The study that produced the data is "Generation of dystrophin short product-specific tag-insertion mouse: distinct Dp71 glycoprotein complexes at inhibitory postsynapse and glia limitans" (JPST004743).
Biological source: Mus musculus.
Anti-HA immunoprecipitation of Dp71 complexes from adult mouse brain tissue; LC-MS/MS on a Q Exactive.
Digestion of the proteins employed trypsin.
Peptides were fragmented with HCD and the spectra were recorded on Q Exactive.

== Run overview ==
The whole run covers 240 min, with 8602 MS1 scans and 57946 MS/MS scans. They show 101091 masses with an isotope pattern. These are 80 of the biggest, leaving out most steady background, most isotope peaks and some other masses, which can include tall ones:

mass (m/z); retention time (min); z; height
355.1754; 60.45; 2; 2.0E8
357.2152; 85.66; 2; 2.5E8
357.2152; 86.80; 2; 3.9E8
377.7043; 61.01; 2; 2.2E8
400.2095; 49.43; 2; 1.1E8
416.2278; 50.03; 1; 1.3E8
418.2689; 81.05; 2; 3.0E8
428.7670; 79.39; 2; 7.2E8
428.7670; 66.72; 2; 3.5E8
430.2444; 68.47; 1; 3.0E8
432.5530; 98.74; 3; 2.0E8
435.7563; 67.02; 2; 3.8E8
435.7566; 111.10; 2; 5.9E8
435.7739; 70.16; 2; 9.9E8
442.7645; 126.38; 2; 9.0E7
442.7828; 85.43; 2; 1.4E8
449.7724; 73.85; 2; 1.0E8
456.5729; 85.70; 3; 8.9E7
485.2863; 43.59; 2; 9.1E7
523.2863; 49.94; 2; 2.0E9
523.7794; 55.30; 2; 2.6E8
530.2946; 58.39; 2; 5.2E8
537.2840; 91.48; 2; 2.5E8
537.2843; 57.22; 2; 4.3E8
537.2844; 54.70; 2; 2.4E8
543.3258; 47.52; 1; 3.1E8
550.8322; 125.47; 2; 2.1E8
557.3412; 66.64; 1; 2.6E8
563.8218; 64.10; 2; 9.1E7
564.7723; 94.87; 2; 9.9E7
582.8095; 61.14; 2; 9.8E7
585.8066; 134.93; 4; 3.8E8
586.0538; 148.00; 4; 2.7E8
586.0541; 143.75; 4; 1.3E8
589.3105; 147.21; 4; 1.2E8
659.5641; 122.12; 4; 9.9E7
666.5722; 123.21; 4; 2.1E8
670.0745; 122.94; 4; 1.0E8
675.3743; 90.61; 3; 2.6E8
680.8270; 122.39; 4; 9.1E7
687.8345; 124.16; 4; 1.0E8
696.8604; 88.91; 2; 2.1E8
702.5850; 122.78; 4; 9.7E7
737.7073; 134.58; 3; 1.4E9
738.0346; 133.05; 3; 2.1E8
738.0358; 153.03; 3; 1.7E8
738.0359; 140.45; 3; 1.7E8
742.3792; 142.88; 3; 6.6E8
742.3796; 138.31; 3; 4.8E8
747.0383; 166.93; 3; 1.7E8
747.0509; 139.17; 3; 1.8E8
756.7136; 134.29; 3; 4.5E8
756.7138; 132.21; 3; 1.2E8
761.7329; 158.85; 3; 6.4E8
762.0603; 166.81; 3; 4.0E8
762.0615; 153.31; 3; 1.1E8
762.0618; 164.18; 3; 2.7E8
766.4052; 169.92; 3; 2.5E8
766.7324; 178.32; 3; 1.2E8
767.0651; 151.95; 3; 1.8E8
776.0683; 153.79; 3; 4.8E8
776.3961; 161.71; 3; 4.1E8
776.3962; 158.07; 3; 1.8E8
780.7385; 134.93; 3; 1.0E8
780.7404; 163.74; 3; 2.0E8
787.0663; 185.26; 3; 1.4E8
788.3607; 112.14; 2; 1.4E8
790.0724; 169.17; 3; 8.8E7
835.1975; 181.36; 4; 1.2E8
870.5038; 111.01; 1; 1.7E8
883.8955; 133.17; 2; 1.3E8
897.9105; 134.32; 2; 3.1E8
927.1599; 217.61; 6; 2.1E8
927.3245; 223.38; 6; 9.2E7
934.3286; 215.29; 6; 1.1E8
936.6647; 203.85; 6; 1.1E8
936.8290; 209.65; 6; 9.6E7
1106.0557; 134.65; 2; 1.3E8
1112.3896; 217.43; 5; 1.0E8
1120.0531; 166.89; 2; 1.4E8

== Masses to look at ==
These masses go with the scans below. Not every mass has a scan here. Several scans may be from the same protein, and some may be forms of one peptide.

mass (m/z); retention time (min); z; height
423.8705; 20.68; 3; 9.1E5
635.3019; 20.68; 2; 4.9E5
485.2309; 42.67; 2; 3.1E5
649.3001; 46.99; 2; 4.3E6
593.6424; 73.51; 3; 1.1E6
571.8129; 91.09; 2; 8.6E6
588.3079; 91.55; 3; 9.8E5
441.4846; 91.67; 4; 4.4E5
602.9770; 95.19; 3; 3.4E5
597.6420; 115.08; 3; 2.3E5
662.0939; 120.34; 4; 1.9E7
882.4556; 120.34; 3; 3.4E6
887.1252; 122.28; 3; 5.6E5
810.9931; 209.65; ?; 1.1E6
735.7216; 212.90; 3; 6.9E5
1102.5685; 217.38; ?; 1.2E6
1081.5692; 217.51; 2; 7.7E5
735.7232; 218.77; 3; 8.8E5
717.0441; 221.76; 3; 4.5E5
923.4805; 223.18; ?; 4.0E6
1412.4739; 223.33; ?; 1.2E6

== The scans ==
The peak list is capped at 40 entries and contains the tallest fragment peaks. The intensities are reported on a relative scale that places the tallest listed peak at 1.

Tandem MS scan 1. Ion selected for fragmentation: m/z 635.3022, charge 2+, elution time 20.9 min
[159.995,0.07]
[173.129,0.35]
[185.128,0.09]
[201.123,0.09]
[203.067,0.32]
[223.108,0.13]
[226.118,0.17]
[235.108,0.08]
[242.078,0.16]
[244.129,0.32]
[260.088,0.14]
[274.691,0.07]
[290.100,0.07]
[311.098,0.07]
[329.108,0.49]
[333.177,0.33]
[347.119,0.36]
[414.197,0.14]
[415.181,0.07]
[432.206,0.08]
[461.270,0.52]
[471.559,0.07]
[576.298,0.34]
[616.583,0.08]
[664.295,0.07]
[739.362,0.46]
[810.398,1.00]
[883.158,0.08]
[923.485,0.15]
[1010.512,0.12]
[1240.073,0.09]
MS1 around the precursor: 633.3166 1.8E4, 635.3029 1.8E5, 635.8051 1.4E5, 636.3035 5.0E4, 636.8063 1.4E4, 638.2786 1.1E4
Potential peptides: {"GSDSIAYDKGEK": "almost certain"}
Source protein: Alpha-adducin (Add1, Q9QYC0)
Peak labels:
[159.995,0.07] = unassigned
[173.129,0.35] = int(SI-CO)
[185.128,0.09] = int(IA)
[201.123,0.09] = int(SI)
[203.067,0.32] = int(SD)
[223.108,0.13] = unassigned
[226.118,0.17] = unassigned
[235.108,0.08] = int(AY)
[242.078,0.16] = b3-H2O
[244.129,0.32] = int(DK)
[260.088,0.14] = b3
[274.691,0.07] = unassigned
[290.100,0.07] = int(SDS)
[311.098,0.07] = unassigned
[329.108,0.49] = b4-H2O
[333.177,0.33] = y3
[347.119,0.36] = b4
[414.197,0.14] = unassigned
[415.181,0.07] = unassigned
[432.206,0.08] = unassigned
[461.270,0.52] = y4
[471.559,0.07] = unassigned
[576.298,0.34] = y5
[616.583,0.08] = unassigned
[664.295,0.07] = unassigned
[739.362,0.46] = y6
[810.398,1.00] = y7
[883.158,0.08] = unassigned
[923.485,0.15] = y8
[1010.512,0.12] = y9
[1240.073,0.09] = unassigned

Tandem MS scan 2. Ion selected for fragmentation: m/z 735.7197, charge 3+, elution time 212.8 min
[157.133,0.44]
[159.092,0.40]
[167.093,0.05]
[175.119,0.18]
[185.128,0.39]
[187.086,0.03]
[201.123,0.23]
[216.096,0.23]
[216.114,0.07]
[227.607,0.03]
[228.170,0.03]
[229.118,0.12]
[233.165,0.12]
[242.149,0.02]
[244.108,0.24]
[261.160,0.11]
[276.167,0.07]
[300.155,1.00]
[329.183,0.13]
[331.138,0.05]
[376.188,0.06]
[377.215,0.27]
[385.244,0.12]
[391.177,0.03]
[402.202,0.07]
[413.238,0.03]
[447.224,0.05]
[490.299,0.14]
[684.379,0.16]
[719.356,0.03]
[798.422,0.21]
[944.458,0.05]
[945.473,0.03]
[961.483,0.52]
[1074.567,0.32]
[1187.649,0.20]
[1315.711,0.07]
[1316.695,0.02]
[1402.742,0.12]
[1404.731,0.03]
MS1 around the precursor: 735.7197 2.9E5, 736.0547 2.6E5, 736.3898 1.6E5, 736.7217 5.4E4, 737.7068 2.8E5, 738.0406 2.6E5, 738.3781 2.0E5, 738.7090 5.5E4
Potential peptides: {"LADLFGWSQLIYNH(+57.02)ITTR": "highly likely"}
Source protein: Alpha-adducin (Add1, Q9QYC0)
Peak labels:
[157.133,0.44] = a2
[159.092,0.40] = immonium W
[167.093,0.05] = unassigned
[175.119,0.18] = y1
[185.128,0.39] = b2
[187.086,0.03] = unassigned
[201.123,0.23] = int(DL-CO)
[216.096,0.23] = int(SQ)
[216.114,0.07] = int(GW-CO)
[227.607,0.03] = unassigned
[228.170,0.03] = unassigned
[229.118,0.12] = int(DL)
[233.165,0.12] = int(LF-CO)
[242.149,0.02] = int(QL)
[244.108,0.24] = int(GW)
[261.160,0.11] = int(LF)
[276.167,0.07] = y2
[300.155,1.00] = b3
[329.183,0.13] = int(SQL)
[331.138,0.05] = int(GWS)
[376.188,0.06] = int(DLF)
[377.215,0.27] = y3
[385.244,0.12] = a4
[391.177,0.03] = int(FGW)
[402.202,0.07] = unassigned
[413.238,0.03] = b4
[447.224,0.05] = int(ADLF)
[490.299,0.14] = y4
[684.379,0.16] = y5
[719.356,0.03] = unassigned
[798.422,0.21] = y6
[944.458,0.05] = y7-NH3
[945.473,0.03] = unassigned
[961.483,0.52] = y7
[1074.567,0.32] = y8
[1187.649,0.20] = y9
[1315.711,0.07] = y10
[1316.695,0.02] = unassigned
[1402.742,0.12] = y11
[1404.731,0.03] = unassigned

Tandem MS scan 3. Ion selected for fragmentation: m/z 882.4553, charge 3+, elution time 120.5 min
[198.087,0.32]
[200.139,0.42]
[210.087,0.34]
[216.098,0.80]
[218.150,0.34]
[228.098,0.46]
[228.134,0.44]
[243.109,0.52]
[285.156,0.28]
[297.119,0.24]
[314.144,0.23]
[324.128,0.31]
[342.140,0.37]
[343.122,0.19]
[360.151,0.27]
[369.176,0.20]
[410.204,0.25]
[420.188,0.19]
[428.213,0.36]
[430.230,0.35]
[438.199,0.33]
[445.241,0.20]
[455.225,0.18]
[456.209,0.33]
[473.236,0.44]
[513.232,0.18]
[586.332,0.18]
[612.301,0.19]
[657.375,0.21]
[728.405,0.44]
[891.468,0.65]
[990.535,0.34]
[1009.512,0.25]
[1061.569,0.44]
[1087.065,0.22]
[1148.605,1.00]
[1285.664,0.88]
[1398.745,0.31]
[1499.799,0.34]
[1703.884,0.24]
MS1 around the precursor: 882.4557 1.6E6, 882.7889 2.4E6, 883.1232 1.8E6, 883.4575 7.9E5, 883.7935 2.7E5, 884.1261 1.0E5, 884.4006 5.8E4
Potential peptides: {"GSTNLGVNQAGFTLHSAVYAARPDAK": "almost certain"}
Source protein: Alpha-adducin (Add1, Q9QYC0)
Peak labels:
[198.087,0.32] = int(TN-H2O)
[200.139,0.42] = y2-H2O
[210.087,0.34] = unassigned
[216.098,0.80] = int(TN)
[218.150,0.34] = y2
[228.098,0.46] = b3-H2O
[228.134,0.44] = int(NL)
[243.109,0.52] = int(NQ)
[285.156,0.28] = y5-NH3++
[297.119,0.24] = unassigned
[314.144,0.23] = int(NQA)
[324.128,0.31] = unassigned
[342.140,0.37] = b4-H2O
[343.122,0.19] = b4-NH3
[360.151,0.27] = b4
[369.176,0.20] = unassigned
[410.204,0.25] = unassigned
[420.188,0.19] = unassigned
[428.213,0.36] = unassigned
[430.230,0.35] = y4
[438.199,0.33] = unassigned
[445.241,0.20] = a5
[455.225,0.18] = b5-H2O
[456.209,0.33] = b5-NH3
[473.236,0.44] = b5
[513.232,0.18] = b6-NH3
[586.332,0.18] = y5
[612.301,0.19] = b7-NH3
[657.375,0.21] = unassigned
[728.405,0.44] = y7
[891.468,0.65] = y8
[990.535,0.34] = y9
[1009.512,0.25] = unassigned
[1061.569,0.44] = y10
[1087.065,0.22] = y21++
[1148.605,1.00] = y11
[1285.664,0.88] = y12
[1398.745,0.31] = y13
[1499.799,0.34] = y14
[1703.884,0.24] = y16

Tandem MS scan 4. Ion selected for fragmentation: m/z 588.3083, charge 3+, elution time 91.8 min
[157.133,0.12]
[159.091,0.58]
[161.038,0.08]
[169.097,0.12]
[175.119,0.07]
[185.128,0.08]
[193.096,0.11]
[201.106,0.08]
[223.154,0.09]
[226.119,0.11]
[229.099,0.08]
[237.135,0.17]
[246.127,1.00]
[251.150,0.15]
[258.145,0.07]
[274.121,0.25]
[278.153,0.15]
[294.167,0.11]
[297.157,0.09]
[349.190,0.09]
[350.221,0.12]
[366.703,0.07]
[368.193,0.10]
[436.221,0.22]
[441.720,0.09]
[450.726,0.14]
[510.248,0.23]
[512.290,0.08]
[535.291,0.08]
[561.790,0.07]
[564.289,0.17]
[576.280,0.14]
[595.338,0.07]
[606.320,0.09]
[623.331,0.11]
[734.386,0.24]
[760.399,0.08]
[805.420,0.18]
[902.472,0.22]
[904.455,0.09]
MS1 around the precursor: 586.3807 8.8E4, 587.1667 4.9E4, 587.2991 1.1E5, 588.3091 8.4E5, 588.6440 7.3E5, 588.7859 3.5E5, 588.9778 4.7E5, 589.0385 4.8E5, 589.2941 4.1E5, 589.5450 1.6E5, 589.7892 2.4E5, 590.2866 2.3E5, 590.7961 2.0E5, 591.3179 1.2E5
Potential peptides: {"C(+57.02)IVHIHTPAGAAVSAMK": "almost certain"}
Source protein: Alpha-adducin (Add1, Q9QYC0)
Peak labels:
[157.133,0.12] = unassigned
[159.091,0.58] = unassigned
[161.038,0.08] = unassigned
[169.097,0.12] = int(PA)
[175.119,0.07] = unassigned
[185.128,0.08] = unassigned
[193.096,0.11] = unassigned
[201.106,0.08] = unassigned
[223.154,0.09] = int(HI-CO)
[226.119,0.11] = int(PAG)
[229.099,0.08] = unassigned
[237.135,0.17] = int(VH)
[246.127,1.00] = a2
[251.150,0.15] = int(HI)
[258.145,0.07] = int(AVS)
[274.121,0.25] = b2
[278.153,0.15] = y2
[294.167,0.11] = unassigned
[297.157,0.09] = int(PAGA)
[349.190,0.09] = y3
[350.221,0.12] = int(IVH)
[366.703,0.07] = unassigned
[368.193,0.10] = int(PAGAA)
[436.221,0.22] = y4
[441.720,0.09] = unassigned
[450.726,0.14] = unassigned
[510.248,0.23] = b4
[512.290,0.08] = unassigned
[535.291,0.08] = y5
[561.790,0.07] = y12-H2O++
[564.289,0.17] = unassigned
[576.280,0.14] = unassigned
[595.338,0.07] = a5
[606.320,0.09] = y6
[623.331,0.11] = b5
[734.386,0.24] = y8
[760.399,0.08] = b6
[805.420,0.18] = y9
[902.472,0.22] = y10
[904.455,0.09] = unassigned

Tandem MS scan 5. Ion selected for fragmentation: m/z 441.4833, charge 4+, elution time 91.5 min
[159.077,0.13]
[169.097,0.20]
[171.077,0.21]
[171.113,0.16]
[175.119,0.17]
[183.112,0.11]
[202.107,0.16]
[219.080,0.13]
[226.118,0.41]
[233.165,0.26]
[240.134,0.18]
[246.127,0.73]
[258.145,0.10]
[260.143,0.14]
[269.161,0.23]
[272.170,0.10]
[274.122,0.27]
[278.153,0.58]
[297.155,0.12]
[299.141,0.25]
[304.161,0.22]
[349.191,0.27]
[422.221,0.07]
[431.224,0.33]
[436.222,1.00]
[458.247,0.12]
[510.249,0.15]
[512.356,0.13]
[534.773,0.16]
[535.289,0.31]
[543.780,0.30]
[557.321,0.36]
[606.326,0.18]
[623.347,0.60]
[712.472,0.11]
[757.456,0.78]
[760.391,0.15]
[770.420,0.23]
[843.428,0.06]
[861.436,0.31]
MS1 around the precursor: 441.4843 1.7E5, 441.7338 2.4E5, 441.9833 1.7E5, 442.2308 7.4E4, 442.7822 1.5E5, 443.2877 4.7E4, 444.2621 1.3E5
Same neutral mass as scan 4, at another charge and at about the same time. The peaks in common include that scan's b2, b4, b6, y2, y3, y4, y5 and y6.
Potential peptides: {"C(+57.02)IVHIHTPAGAAVSAMK": "almost certain"}
Source protein: Alpha-adducin (Add1, Q9QYC0)
Peak labels:
[159.077,0.13] = int(SA)
[169.097,0.20] = int(PA)
[171.077,0.21] = unassigned
[171.113,0.16] = int(AV)
[175.119,0.17] = unassigned
[183.112,0.11] = unassigned
[202.107,0.16] = unassigned
[219.080,0.13] = unassigned
[226.118,0.41] = int(PAG)
[233.165,0.26] = unassigned
[240.134,0.18] = int(AVS-H2O)
[246.127,0.73] = a2
[258.145,0.10] = int(AVS)
[260.143,0.14] = y2-H2O
[269.161,0.23] = unassigned
[272.170,0.10] = unassigned
[274.122,0.27] = b2
[278.153,0.58] = y2
[297.155,0.12] = int(PAGA)
[299.141,0.25] = unassigned
[304.161,0.22] = unassigned
[349.191,0.27] = y3
[422.221,0.07] = b7-H2O++
[431.224,0.33] = b7++
[436.222,1.00] = y4
[458.247,0.12] = unassigned
[510.249,0.15] = b4
[512.356,0.13] = unassigned
[534.773,0.16] = b10-H2O++
[535.289,0.31] = y5
[543.780,0.30] = b10++
[557.321,0.36] = unassigned
[606.326,0.18] = y6
[623.347,0.60] = unassigned
[712.472,0.11] = unassigned
[757.456,0.78] = unassigned
[760.391,0.15] = b6
[770.420,0.23] = unassigned
[843.428,0.06] = b7-H2O
[861.436,0.31] = b7

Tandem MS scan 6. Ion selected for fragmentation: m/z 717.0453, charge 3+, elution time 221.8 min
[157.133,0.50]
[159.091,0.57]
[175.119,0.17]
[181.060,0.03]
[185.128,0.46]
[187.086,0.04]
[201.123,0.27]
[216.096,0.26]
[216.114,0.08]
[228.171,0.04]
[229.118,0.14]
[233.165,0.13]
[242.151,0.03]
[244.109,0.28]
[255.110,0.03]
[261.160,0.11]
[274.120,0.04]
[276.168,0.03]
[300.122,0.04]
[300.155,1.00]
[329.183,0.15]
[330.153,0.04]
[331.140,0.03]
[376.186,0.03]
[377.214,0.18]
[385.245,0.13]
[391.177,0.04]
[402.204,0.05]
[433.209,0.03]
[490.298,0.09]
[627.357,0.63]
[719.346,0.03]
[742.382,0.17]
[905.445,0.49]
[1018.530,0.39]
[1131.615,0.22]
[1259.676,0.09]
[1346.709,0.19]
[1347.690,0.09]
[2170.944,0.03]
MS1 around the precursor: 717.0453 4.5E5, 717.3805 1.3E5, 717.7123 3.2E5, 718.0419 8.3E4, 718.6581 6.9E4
Compared with scan 2, the neutral mass is about 56.02 Da lighter. Recurring here: scan 2's b2, b3, y1, y2, y3 and y4. Shifted by that mass: scan 2's y6 to 742.382, y7 to 905.445, y8 to 1018.530, y9 to 1131.615, y10 to 1259.676.
Potential peptides: {"LADLFGWSQLIYN(+0.98)HITTR": "almost certain"}
Source protein: Alpha-adducin (Add1, Q9QYC0)
Peak labels:
[157.133,0.50] = a2
[159.091,0.57] = immonium W
[175.119,0.17] = y1
[181.060,0.03] = unassigned
[185.128,0.46] = b2
[187.086,0.04] = unassigned
[201.123,0.27] = int(DL-CO)
[216.096,0.26] = int(SQ)
[216.114,0.08] = int(GW-CO)
[228.171,0.04] = unassigned
[229.118,0.14] = int(DL)
[233.165,0.13] = int(LF-CO)
[242.151,0.03] = int(QL)
[244.109,0.28] = int(GW)
[255.110,0.03] = unassigned
[261.160,0.11] = int(LF)
[274.120,0.04] = int(WS)
[276.168,0.03] = y2
[300.122,0.04] = unassigned
[300.155,1.00] = b3
[329.183,0.15] = int(SQL)
[330.153,0.04] = unassigned
[331.140,0.03] = int(GWS)
[376.186,0.03] = int(DLF)
[377.214,0.18] = y3
[385.245,0.13] = unassigned
[391.177,0.04] = int(FGW)
[402.204,0.05] = unassigned
[433.209,0.03] = int(DLFG)
[490.298,0.09] = y4
[627.357,0.63] = y5
[719.346,0.03] = unassigned
[742.382,0.17] = y6
[905.445,0.49] = y7
[1018.530,0.39] = y8
[1131.615,0.22] = y9
[1259.676,0.09] = y10
[1346.709,0.19] = y11
[1347.690,0.09] = unassigned
[2170.944,0.03] = unassigned

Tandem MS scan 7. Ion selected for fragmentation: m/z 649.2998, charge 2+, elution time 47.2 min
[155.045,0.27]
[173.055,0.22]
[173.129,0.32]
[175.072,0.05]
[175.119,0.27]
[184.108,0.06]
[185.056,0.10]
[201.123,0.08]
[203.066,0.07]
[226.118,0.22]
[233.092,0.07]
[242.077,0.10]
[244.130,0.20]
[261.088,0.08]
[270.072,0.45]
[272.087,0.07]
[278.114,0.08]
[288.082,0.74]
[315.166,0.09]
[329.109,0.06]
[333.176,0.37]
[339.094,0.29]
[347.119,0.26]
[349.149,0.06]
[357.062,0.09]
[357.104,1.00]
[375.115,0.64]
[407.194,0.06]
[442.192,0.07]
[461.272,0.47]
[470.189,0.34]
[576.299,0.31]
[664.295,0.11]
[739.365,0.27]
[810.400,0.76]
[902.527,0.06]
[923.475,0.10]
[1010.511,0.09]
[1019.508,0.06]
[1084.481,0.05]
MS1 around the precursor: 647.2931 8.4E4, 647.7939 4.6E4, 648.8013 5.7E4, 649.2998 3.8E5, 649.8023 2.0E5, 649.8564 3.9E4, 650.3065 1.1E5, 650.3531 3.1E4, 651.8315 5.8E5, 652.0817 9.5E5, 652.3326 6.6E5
Compared with scan 1, this peptide measures about 28.00 Da heavier. Recurring here: that scan's y3, y4, y5, y6, y7, y8 and y9. Shifted by that mass: that scan's b3 to 288.082, b4 to 375.115.
Potential peptides: {"(+27.99)-GSDSIAYDKGEK": "highly likely"}
Source protein: Alpha-adducin (Add1, Q9QYC0)
Peak labels:
[155.045,0.27] = b2-H2O
[173.055,0.22] = b2
[173.129,0.32] = int(SI-CO)
[175.072,0.05] = int(SD-CO)
[175.119,0.27] = unassigned
[184.108,0.06] = unassigned
[185.056,0.10] = int(SD-H2O)
[201.123,0.08] = int(SI)
[203.066,0.07] = int(SD)
[226.118,0.22] = unassigned
[233.092,0.07] = unassigned
[242.077,0.10] = unassigned
[244.130,0.20] = int(DK)
[261.088,0.08] = unassigned
[270.072,0.45] = b3-H2O
[272.087,0.07] = unassigned
[278.114,0.08] = unassigned
[288.082,0.74] = b3
[315.166,0.09] = y3-H2O
[329.109,0.06] = unassigned
[333.176,0.37] = y3
[339.094,0.29] = unassigned
[347.119,0.26] = a4
[349.149,0.06] = unassigned
[357.062,0.09] = unassigned
[357.104,1.00] = b4-H2O
[375.115,0.64] = b4
[407.194,0.06] = int(YDK)
[442.192,0.07] = unassigned
[461.272,0.47] = y4
[470.189,0.34] = b5-H2O
[576.299,0.31] = y5
[664.295,0.11] = unassigned
[739.365,0.27] = y6
[810.400,0.76] = y7
[902.527,0.06] = unassigned
[923.475,0.10] = y8
[1010.511,0.09] = y9
[1019.508,0.06] = unassigned
[1084.481,0.05] = unassigned

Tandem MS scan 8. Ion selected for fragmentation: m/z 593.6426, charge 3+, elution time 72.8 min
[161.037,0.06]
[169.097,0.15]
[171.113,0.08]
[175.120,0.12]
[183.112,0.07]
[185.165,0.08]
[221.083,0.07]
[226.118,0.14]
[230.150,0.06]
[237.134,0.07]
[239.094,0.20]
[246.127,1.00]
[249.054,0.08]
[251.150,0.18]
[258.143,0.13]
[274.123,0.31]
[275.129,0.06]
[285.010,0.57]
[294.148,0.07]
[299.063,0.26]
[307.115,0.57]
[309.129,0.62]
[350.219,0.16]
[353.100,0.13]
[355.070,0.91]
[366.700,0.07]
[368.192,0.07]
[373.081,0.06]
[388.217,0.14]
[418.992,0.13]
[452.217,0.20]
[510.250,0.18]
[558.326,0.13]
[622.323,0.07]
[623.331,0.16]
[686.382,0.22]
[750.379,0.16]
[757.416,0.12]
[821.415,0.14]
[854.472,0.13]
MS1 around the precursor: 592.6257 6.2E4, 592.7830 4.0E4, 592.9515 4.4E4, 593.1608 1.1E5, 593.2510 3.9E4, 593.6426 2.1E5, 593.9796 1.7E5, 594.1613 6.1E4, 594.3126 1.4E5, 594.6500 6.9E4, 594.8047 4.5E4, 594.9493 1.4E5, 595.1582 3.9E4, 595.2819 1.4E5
Against scan 5, this peptide measures about 16.00 Da heavier. Shared peaks include scan 5's b2 and b4. Shifted by that mass: that scan's y2 to 294.148, y4 to 452.217, y6 to 622.323.
Potential peptides: {"C(+57.02)IVHIHTPAGAAVSAM(+15.99)K": "almost certain"}
Source protein: Alpha-adducin (Add1, Q9QYC0)
Peak labels:
[161.037,0.06] = unassigned
[169.097,0.15] = unassigned
[171.113,0.08] = unassigned
[175.120,0.12] = unassigned
[183.112,0.07] = unassigned
[185.165,0.08] = unassigned
[221.083,0.07] = unassigned
[226.118,0.14] = int(PAG)
[230.150,0.06] = y2-CH4SO
[237.134,0.07] = unassigned
[239.094,0.20] = unassigned
[246.127,1.00] = a2
[249.054,0.08] = unassigned
[251.150,0.18] = unassigned
[258.143,0.13] = int(AVS)
[274.123,0.31] = b2
[275.129,0.06] = unassigned
[285.010,0.57] = unassigned
[294.148,0.07] = y2
[299.063,0.26] = unassigned
[307.115,0.57] = unassigned
[309.129,0.62] = unassigned
[350.219,0.16] = int(IVH)
[353.100,0.13] = unassigned
[355.070,0.91] = unassigned
[366.700,0.07] = unassigned
[368.192,0.07] = int(PAGAA)
[373.081,0.06] = unassigned
[388.217,0.14] = y4-CH4SO
[418.992,0.13] = unassigned
[452.217,0.20] = y4
[510.250,0.18] = b4
[558.326,0.13] = y6-CH4SO
[622.323,0.07] = y6
[623.331,0.16] = b5
[686.382,0.22] = y8-CH4SO
[750.379,0.16] = y8
[757.416,0.12] = y9-CH4SO
[821.415,0.14] = y9
[854.472,0.13] = y10-CH4SO

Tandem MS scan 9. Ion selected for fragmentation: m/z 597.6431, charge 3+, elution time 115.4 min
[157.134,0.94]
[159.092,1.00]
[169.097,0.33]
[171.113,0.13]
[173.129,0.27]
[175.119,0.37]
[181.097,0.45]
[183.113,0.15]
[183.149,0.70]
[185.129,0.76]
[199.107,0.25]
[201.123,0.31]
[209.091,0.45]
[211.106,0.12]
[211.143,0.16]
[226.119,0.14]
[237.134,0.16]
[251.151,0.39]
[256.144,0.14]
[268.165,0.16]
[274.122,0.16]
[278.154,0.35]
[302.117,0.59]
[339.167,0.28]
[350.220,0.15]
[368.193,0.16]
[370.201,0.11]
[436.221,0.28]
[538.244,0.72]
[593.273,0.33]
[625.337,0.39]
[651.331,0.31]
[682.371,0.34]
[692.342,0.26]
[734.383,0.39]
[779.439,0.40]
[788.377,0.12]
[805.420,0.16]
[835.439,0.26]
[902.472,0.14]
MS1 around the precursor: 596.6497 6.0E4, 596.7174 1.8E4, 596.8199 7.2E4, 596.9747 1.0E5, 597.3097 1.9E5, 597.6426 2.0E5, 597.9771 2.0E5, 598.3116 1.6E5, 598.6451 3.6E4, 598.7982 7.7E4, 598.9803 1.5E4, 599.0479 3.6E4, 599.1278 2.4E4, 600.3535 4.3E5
Compared with scan 5, the neutral mass is about 28.00 Da heavier. The peaks in common include that scan's y2 and y4. Shifted by that mass: scan 5's b2 to 302.117, b4 to 538.244, b6 to 788.377.
Potential peptides: {"(+27.99)-C(+57.02)IVHIHTPAGAAVSAMK": "more likely than not"}
Source protein: Alpha-adducin (Add1, Q9QYC0), if the peptide is right
Peak labels:
[157.134,0.94] = unassigned
[159.092,1.00] = unassigned
[169.097,0.33] = unassigned
[171.113,0.13] = unassigned
[173.129,0.27] = unassigned
[175.119,0.37] = unassigned
[181.097,0.45] = unassigned
[183.113,0.15] = unassigned
[183.149,0.70] = unassigned
[185.129,0.76] = unassigned
[199.107,0.25] = unassigned
[201.123,0.31] = unassigned
[209.091,0.45] = unassigned
[211.106,0.12] = unassigned
[211.143,0.16] = unassigned
[226.119,0.14] = int(PAG)
[237.134,0.16] = unassigned
[251.151,0.39] = unassigned
[256.144,0.14] = unassigned
[268.165,0.16] = unassigned
[274.122,0.16] = a2
[278.154,0.35] = y2
[302.117,0.59] = b2
[339.167,0.28] = unassigned
[350.220,0.15] = int(IVH)
[368.193,0.16] = int(PAGAA)
[370.201,0.11] = unassigned
[436.221,0.28] = y4
[538.244,0.72] = b4
[593.273,0.33] = unassigned
[625.337,0.39] = unassigned
[651.331,0.31] = b5
[682.371,0.34] = unassigned
[692.342,0.26] = unassigned
[734.383,0.39] = y8
[779.439,0.40] = unassigned
[788.377,0.12] = b6
[805.420,0.16] = y9
[835.439,0.26] = unassigned
[902.472,0.14] = y10

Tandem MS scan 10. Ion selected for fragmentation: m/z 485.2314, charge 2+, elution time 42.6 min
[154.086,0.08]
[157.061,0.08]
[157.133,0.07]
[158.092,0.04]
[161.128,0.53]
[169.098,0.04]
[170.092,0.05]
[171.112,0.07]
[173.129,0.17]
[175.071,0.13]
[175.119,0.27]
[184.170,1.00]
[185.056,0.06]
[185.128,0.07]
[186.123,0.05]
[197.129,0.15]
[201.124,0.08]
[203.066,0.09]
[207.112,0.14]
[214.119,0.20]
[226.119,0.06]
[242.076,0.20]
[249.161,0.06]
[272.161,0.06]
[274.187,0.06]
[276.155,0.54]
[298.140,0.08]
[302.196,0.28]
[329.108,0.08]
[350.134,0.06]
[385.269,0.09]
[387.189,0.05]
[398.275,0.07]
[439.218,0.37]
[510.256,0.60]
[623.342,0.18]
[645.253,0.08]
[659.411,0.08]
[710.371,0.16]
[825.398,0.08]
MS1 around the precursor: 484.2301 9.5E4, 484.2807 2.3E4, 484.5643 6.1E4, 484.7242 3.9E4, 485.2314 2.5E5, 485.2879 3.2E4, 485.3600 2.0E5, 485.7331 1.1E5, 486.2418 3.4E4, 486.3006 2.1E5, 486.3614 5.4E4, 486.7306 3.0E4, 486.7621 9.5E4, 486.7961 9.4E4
Potential peptides: unassigned

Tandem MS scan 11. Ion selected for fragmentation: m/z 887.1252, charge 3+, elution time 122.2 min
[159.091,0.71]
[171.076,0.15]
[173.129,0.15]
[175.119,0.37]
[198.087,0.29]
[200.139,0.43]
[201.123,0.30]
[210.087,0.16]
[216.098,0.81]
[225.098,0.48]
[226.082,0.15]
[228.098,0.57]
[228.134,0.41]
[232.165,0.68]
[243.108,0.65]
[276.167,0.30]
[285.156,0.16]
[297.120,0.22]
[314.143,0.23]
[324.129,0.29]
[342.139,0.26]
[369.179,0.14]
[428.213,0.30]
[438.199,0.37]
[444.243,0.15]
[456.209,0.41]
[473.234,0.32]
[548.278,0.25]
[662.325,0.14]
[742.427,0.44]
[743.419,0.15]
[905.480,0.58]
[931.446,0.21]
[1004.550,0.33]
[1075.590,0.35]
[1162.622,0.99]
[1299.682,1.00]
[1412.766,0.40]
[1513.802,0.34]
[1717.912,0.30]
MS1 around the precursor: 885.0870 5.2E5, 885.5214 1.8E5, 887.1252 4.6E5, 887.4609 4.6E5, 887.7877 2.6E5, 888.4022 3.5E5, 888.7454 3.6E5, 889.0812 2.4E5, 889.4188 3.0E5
Potential peptides: unknown

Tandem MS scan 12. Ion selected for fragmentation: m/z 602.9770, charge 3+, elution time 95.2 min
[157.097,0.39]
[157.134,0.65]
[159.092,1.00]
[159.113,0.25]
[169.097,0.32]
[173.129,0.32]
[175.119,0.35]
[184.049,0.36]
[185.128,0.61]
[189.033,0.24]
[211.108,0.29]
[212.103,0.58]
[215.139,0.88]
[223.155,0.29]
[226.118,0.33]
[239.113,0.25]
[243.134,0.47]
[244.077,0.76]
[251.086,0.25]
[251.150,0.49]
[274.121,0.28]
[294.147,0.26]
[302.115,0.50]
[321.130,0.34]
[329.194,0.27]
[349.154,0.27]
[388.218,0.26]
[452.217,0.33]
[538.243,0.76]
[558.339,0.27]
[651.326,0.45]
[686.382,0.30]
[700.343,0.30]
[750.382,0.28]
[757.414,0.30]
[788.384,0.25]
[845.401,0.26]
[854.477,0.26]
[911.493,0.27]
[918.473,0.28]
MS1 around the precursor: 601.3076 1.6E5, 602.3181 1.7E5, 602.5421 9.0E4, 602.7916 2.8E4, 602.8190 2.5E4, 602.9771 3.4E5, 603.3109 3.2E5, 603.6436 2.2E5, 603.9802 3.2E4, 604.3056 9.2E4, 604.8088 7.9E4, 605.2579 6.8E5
Compared with scan 8, this peptide measures about 28.00 Da heavier. Shared peaks include scan 8's y2, y4 and y8. Moved by the same mass: scan 8's b4 to 538.243, b5 to 651.326.
Potential peptides: {"(+27.99)-C(+57.02)IVHIHTPAGAAVSAM(+15.99)K": "highly likely"}
Source protein: Alpha-adducin (Add1, Q9QYC0)
Peak labels:
[157.097,0.39] = unassigned
[157.134,0.65] = unassigned
[159.092,1.00] = unassigned
[159.113,0.25] = unassigned
[169.097,0.32] = unassigned
[173.129,0.32] = unassigned
[175.119,0.35] = unassigned
[184.049,0.36] = unassigned
[185.128,0.61] = unassigned
[189.033,0.24] = b1
[211.108,0.29] = unassigned
[212.103,0.58] = unassigned
[215.139,0.88] = unassigned
[223.155,0.29] = unassigned
[226.118,0.33] = int(PAG)
[239.113,0.25] = unassigned
[243.134,0.47] = unassigned
[244.077,0.76] = unassigned
[251.086,0.25] = unassigned
[251.150,0.49] = unassigned
[274.121,0.28] = a2
[294.147,0.26] = y2
[302.115,0.50] = b2
[321.130,0.34] = unassigned
[329.194,0.27] = unassigned
[349.154,0.27] = unassigned
[388.218,0.26] = y4-CH4SO
[452.217,0.33] = y4
[538.243,0.76] = b4
[558.339,0.27] = unassigned
[651.326,0.45] = b5
[686.382,0.30] = y8-CH4SO
[700.343,0.30] = unassigned
[750.382,0.28] = y8
[757.414,0.30] = y9-CH4SO
[788.384,0.25] = b6
[845.401,0.26] = unassigned
[854.477,0.26] = y10-CH4SO
[911.493,0.27] = unassigned
[918.473,0.28] = y10

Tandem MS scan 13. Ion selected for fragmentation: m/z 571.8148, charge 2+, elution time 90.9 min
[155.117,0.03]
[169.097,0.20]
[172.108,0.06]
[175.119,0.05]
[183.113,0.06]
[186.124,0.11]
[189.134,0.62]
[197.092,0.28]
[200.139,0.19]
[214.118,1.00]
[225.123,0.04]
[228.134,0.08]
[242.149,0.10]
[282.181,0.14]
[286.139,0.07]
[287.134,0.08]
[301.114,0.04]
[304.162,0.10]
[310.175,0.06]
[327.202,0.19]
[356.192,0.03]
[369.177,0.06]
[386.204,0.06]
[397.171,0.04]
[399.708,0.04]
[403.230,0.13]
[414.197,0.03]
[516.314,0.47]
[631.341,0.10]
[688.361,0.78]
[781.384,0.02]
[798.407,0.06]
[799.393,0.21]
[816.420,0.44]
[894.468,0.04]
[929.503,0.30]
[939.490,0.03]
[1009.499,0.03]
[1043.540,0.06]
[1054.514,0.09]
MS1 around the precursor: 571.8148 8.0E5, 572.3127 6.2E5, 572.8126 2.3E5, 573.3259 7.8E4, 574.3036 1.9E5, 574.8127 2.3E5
Potential peptides: {"VNLQGDIVDR(+14.02)": "about even", "VNLQGDIVD(+14.02)R": "less likely"}
The peaks do not settle the modification site.
Source protein: Alpha-adducin (Add1, Q9QYC0)
Peak labels for the first candidate:
[155.117,0.03] = unassigned
[169.097,0.20] = unassigned
[172.108,0.06] = y1-NH3
[175.119,0.05] = unassigned
[183.113,0.06] = unassigned
[186.124,0.11] = a2
[189.134,0.62] = y1
[197.092,0.28] = b2-NH3
[200.139,0.19] = int(NL-CO)
[214.118,1.00] = b2
[225.123,0.04] = unassigned
[228.134,0.08] = int(NL)
[242.149,0.10] = int(LQ)
[282.181,0.14] = unassigned
[286.139,0.07] = int(GDI)
[287.134,0.08] = y2-NH3
[301.114,0.04] = int(QGD)
[304.162,0.10] = y2
[310.175,0.06] = b3-NH3
[327.202,0.19] = b3
[356.192,0.03] = int(NLQ)
[369.177,0.06] = unassigned
[386.204,0.06] = y3-NH3
[397.171,0.04] = unassigned
[399.708,0.04] = y7-H2O++
[403.230,0.13] = y3
[414.197,0.03] = int(LQGD)
[516.314,0.47] = y4
[631.341,0.10] = y5
[688.361,0.78] = y6
[781.384,0.02] = unassigned
[798.407,0.06] = y7-H2O
[799.393,0.21] = y7-NH3
[816.420,0.44] = y7
[894.468,0.04] = unassigned
[929.503,0.30] = y8
[939.490,0.03] = unassigned
[1009.499,0.03] = unassigned
[1043.540,0.06] = y9
[1054.514,0.09] = unassigned

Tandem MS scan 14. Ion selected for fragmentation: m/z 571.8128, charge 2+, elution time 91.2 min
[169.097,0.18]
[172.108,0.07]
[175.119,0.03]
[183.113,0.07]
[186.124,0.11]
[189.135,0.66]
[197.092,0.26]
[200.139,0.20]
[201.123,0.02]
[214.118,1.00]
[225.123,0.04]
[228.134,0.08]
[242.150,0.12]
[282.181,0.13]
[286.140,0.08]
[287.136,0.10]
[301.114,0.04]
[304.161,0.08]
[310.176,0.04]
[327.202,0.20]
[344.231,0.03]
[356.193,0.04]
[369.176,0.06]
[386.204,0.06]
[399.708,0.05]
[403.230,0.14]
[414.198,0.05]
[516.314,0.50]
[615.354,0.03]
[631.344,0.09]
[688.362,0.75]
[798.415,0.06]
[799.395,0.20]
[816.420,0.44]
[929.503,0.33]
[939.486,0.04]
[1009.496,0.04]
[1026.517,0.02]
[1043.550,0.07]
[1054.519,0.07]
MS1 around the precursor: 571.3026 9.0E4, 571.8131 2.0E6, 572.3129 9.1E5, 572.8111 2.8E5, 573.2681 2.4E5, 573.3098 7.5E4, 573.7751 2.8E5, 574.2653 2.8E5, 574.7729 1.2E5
Potential peptides: {"VNLQGDIVDR(+14.02)": "more likely than not", "VNLQGDIVD(+14.02)R": "less likely"}
The peaks do not settle the modification site.
Source protein: Alpha-adducin (Add1, Q9QYC0)
Peak labels for the first candidate:
[169.097,0.18] = unassigned
[172.108,0.07] = y1-NH3
[175.119,0.03] = unassigned
[183.113,0.07] = unassigned
[186.124,0.11] = a2
[189.135,0.66] = y1
[197.092,0.26] = b2-NH3
[200.139,0.20] = int(NL-CO)
[201.123,0.02] = unassigned
[214.118,1.00] = b2
[225.123,0.04] = unassigned
[228.134,0.08] = int(NL)
[242.150,0.12] = int(LQ)
[282.181,0.13] = unassigned
[286.140,0.08] = int(GDI)
[287.136,0.10] = y2-NH3
[301.114,0.04] = int(QGD)
[304.161,0.08] = y2
[310.176,0.04] = b3-NH3
[327.202,0.20] = b3
[344.231,0.03] = unassigned
[356.193,0.04] = int(NLQ)
[369.176,0.06] = unassigned
[386.204,0.06] = y3-NH3
[399.708,0.05] = y7-H2O++
[403.230,0.14] = y3
[414.198,0.05] = int(LQGD)
[516.314,0.50] = y4
[615.354,0.03] = unassigned
[631.344,0.09] = y5
[688.362,0.75] = y6
[798.415,0.06] = y7-H2O
[799.395,0.20] = y7-NH3
[816.420,0.44] = y7
[929.503,0.33] = y8
[939.486,0.04] = unassigned
[1009.496,0.04] = unassigned
[1026.517,0.02] = y9-NH3
[1043.550,0.07] = y9
[1054.519,0.07] = unassigned

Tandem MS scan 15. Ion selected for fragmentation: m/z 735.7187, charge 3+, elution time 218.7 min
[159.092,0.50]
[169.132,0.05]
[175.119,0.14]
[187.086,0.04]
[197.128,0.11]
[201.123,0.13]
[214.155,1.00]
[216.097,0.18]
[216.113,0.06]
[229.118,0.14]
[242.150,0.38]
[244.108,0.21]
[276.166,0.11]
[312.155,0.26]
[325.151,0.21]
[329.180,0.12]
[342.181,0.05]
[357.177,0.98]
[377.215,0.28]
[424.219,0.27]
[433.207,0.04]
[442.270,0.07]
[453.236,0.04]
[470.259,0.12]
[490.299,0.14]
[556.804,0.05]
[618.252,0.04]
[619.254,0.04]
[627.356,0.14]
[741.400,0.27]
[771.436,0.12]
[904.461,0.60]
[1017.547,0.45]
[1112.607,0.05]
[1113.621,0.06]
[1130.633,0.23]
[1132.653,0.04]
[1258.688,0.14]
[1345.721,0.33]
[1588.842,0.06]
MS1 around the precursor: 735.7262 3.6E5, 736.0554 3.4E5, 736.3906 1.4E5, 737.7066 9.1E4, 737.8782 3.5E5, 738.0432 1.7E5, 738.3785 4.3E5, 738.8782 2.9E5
The same precursor as scan 2, but 6 min later. A modification may sit on another residue here, which would move the fragments between the two sites. Recurring here: that scan's y1, y2, y3 and y4.
Potential peptides: {"(+57.02)-LADLFGWSQLIYNHITTR": "more likely than not"}
Source protein: Alpha-adducin (Add1, Q9QYC0), if the peptide is right
Peak labels:
[159.092,0.50] = immonium W
[169.132,0.05] = unassigned
[175.119,0.14] = y1
[187.086,0.04] = unassigned
[197.128,0.11] = unassigned
[201.123,0.13] = int(DL-CO)
[214.155,1.00] = a2
[216.097,0.18] = int(SQ)
[216.113,0.06] = int(GW-CO)
[229.118,0.14] = int(DL)
[242.150,0.38] = b2
[244.108,0.21] = int(GW)
[276.166,0.11] = y2
[312.155,0.26] = unassigned
[325.151,0.21] = unassigned
[329.180,0.12] = a3
[342.181,0.05] = unassigned
[357.177,0.98] = b3
[377.215,0.28] = y3
[424.219,0.27] = unassigned
[433.207,0.04] = int(DLFG)
[442.270,0.07] = unassigned
[453.236,0.04] = unassigned
[470.259,0.12] = b4
[490.299,0.14] = y4
[556.804,0.05] = unassigned
[618.252,0.04] = unassigned
[619.254,0.04] = unassigned
[627.356,0.14] = y5
[741.400,0.27] = y6
[771.436,0.12] = unassigned
[904.461,0.60] = y7
[1017.547,0.45] = y8
[1112.607,0.05] = unassigned
[1113.621,0.06] = unassigned
[1130.633,0.23] = y9
[1132.653,0.04] = unassigned
[1258.688,0.14] = y10
[1345.721,0.33] = y11
[1588.842,0.06] = unassigned

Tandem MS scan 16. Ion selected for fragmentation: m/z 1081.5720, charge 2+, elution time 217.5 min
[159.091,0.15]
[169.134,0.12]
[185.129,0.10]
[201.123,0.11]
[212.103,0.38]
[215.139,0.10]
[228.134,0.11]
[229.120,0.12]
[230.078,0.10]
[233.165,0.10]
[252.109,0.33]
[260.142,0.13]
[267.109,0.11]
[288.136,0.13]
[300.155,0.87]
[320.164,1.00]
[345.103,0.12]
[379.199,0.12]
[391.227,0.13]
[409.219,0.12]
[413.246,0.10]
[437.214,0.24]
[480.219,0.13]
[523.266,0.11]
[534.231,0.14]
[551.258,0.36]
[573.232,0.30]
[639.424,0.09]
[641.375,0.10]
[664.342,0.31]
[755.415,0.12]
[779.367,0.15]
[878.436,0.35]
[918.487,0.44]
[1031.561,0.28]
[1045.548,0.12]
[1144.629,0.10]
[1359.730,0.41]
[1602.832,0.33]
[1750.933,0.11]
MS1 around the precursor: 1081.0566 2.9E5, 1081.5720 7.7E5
Against scan 2, the neutral mass is about 43.01 Da lighter. Shared peaks include scan 2's b2, b3 and b4. Moved by the same mass: that scan's y5 to 641.375, y6 to 755.415, y7 to 918.487, y8 to 1031.561, y9 to 1144.629.
Potential peptides: {"LADLFGWSQLIYNHITTR(+14.02)": "highly likely"}
Source protein: Alpha-adducin (Add1, Q9QYC0)
Peak labels:
[159.091,0.15] = immonium W
[169.134,0.12] = unassigned
[185.129,0.10] = b2
[201.123,0.11] = unassigned
[212.103,0.38] = unassigned
[215.139,0.10] = unassigned
[228.134,0.11] = unassigned
[229.120,0.12] = unassigned
[230.078,0.10] = unassigned
[233.165,0.10] = unassigned
[252.109,0.33] = unassigned
[260.142,0.13] = unassigned
[267.109,0.11] = unassigned
[288.136,0.13] = unassigned
[300.155,0.87] = b3
[320.164,1.00] = unassigned
[345.103,0.12] = unassigned
[379.199,0.12] = unassigned
[391.227,0.13] = y3
[409.219,0.12] = unassigned
[413.246,0.10] = b4
[437.214,0.24] = unassigned
[480.219,0.13] = unassigned
[523.266,0.11] = unassigned
[534.231,0.14] = unassigned
[551.258,0.36] = unassigned
[573.232,0.30] = unassigned
[639.424,0.09] = unassigned
[641.375,0.10] = y5
[664.342,0.31] = unassigned
[755.415,0.12] = y6
[779.367,0.15] = unassigned
[878.436,0.35] = unassigned
[918.487,0.44] = y7
[1031.561,0.28] = y8
[1045.548,0.12] = unassigned
[1144.629,0.10] = y9
[1359.730,0.41] = y11
[1602.832,0.33] = y13
[1750.933,0.11] = unassigned

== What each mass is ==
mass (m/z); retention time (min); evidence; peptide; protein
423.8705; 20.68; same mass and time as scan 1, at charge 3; GSDSIAYDKGEK; Add1
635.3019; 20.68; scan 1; GSDSIAYDKGEK; Add1
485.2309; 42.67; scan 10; unassigned; -
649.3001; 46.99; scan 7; (+27.99)-GSDSIAYDKGEK; Add1
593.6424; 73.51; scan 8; C(+57.02)IVHIHTPAGAAVSAM(+15.99)K; Add1
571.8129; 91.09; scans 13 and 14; VNLQGDIVDR(+14.02) (site uncertain); Add1
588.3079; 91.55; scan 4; C(+57.02)IVHIHTPAGAAVSAMK; Add1
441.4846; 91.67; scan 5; C(+57.02)IVHIHTPAGAAVSAMK; Add1
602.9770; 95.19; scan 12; (+27.99)-C(+57.02)IVHIHTPAGAAVSAM(+15.99)K; Add1
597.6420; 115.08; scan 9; (+27.99)-C(+57.02)IVHIHTPAGAAVSAMK (uncertain); Add1, if the peptide is right
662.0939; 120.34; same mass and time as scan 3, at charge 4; GSTNLGVNQAGFTLHSAVYAARPDAK; Add1
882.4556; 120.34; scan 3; GSTNLGVNQAGFTLHSAVYAARPDAK; Add1
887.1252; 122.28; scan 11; unassigned; -
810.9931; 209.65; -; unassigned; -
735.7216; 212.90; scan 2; LADLFGWSQLIYNH(+57.02)ITTR; Add1
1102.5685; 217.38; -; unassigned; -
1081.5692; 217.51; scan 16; LADLFGWSQLIYNHITTR(+14.02); Add1
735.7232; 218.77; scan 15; (+57.02)-LADLFGWSQLIYNHITTR (uncertain); Add1, if the peptide is right
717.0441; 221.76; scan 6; LADLFGWSQLIYN(+0.98)HITTR; Add1
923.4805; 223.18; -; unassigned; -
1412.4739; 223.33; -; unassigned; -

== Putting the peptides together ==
- Scans 1, 2, 3, 4, 5, 6, 7, 8, 12, 13, 14 and 16: 5 peptides of Alpha-adducin (Add1, Q9QYC0). These scans cover residues 132-143, 155-172 and 200-252 of its 735 residues. Scans 9 and 15 may belong here too.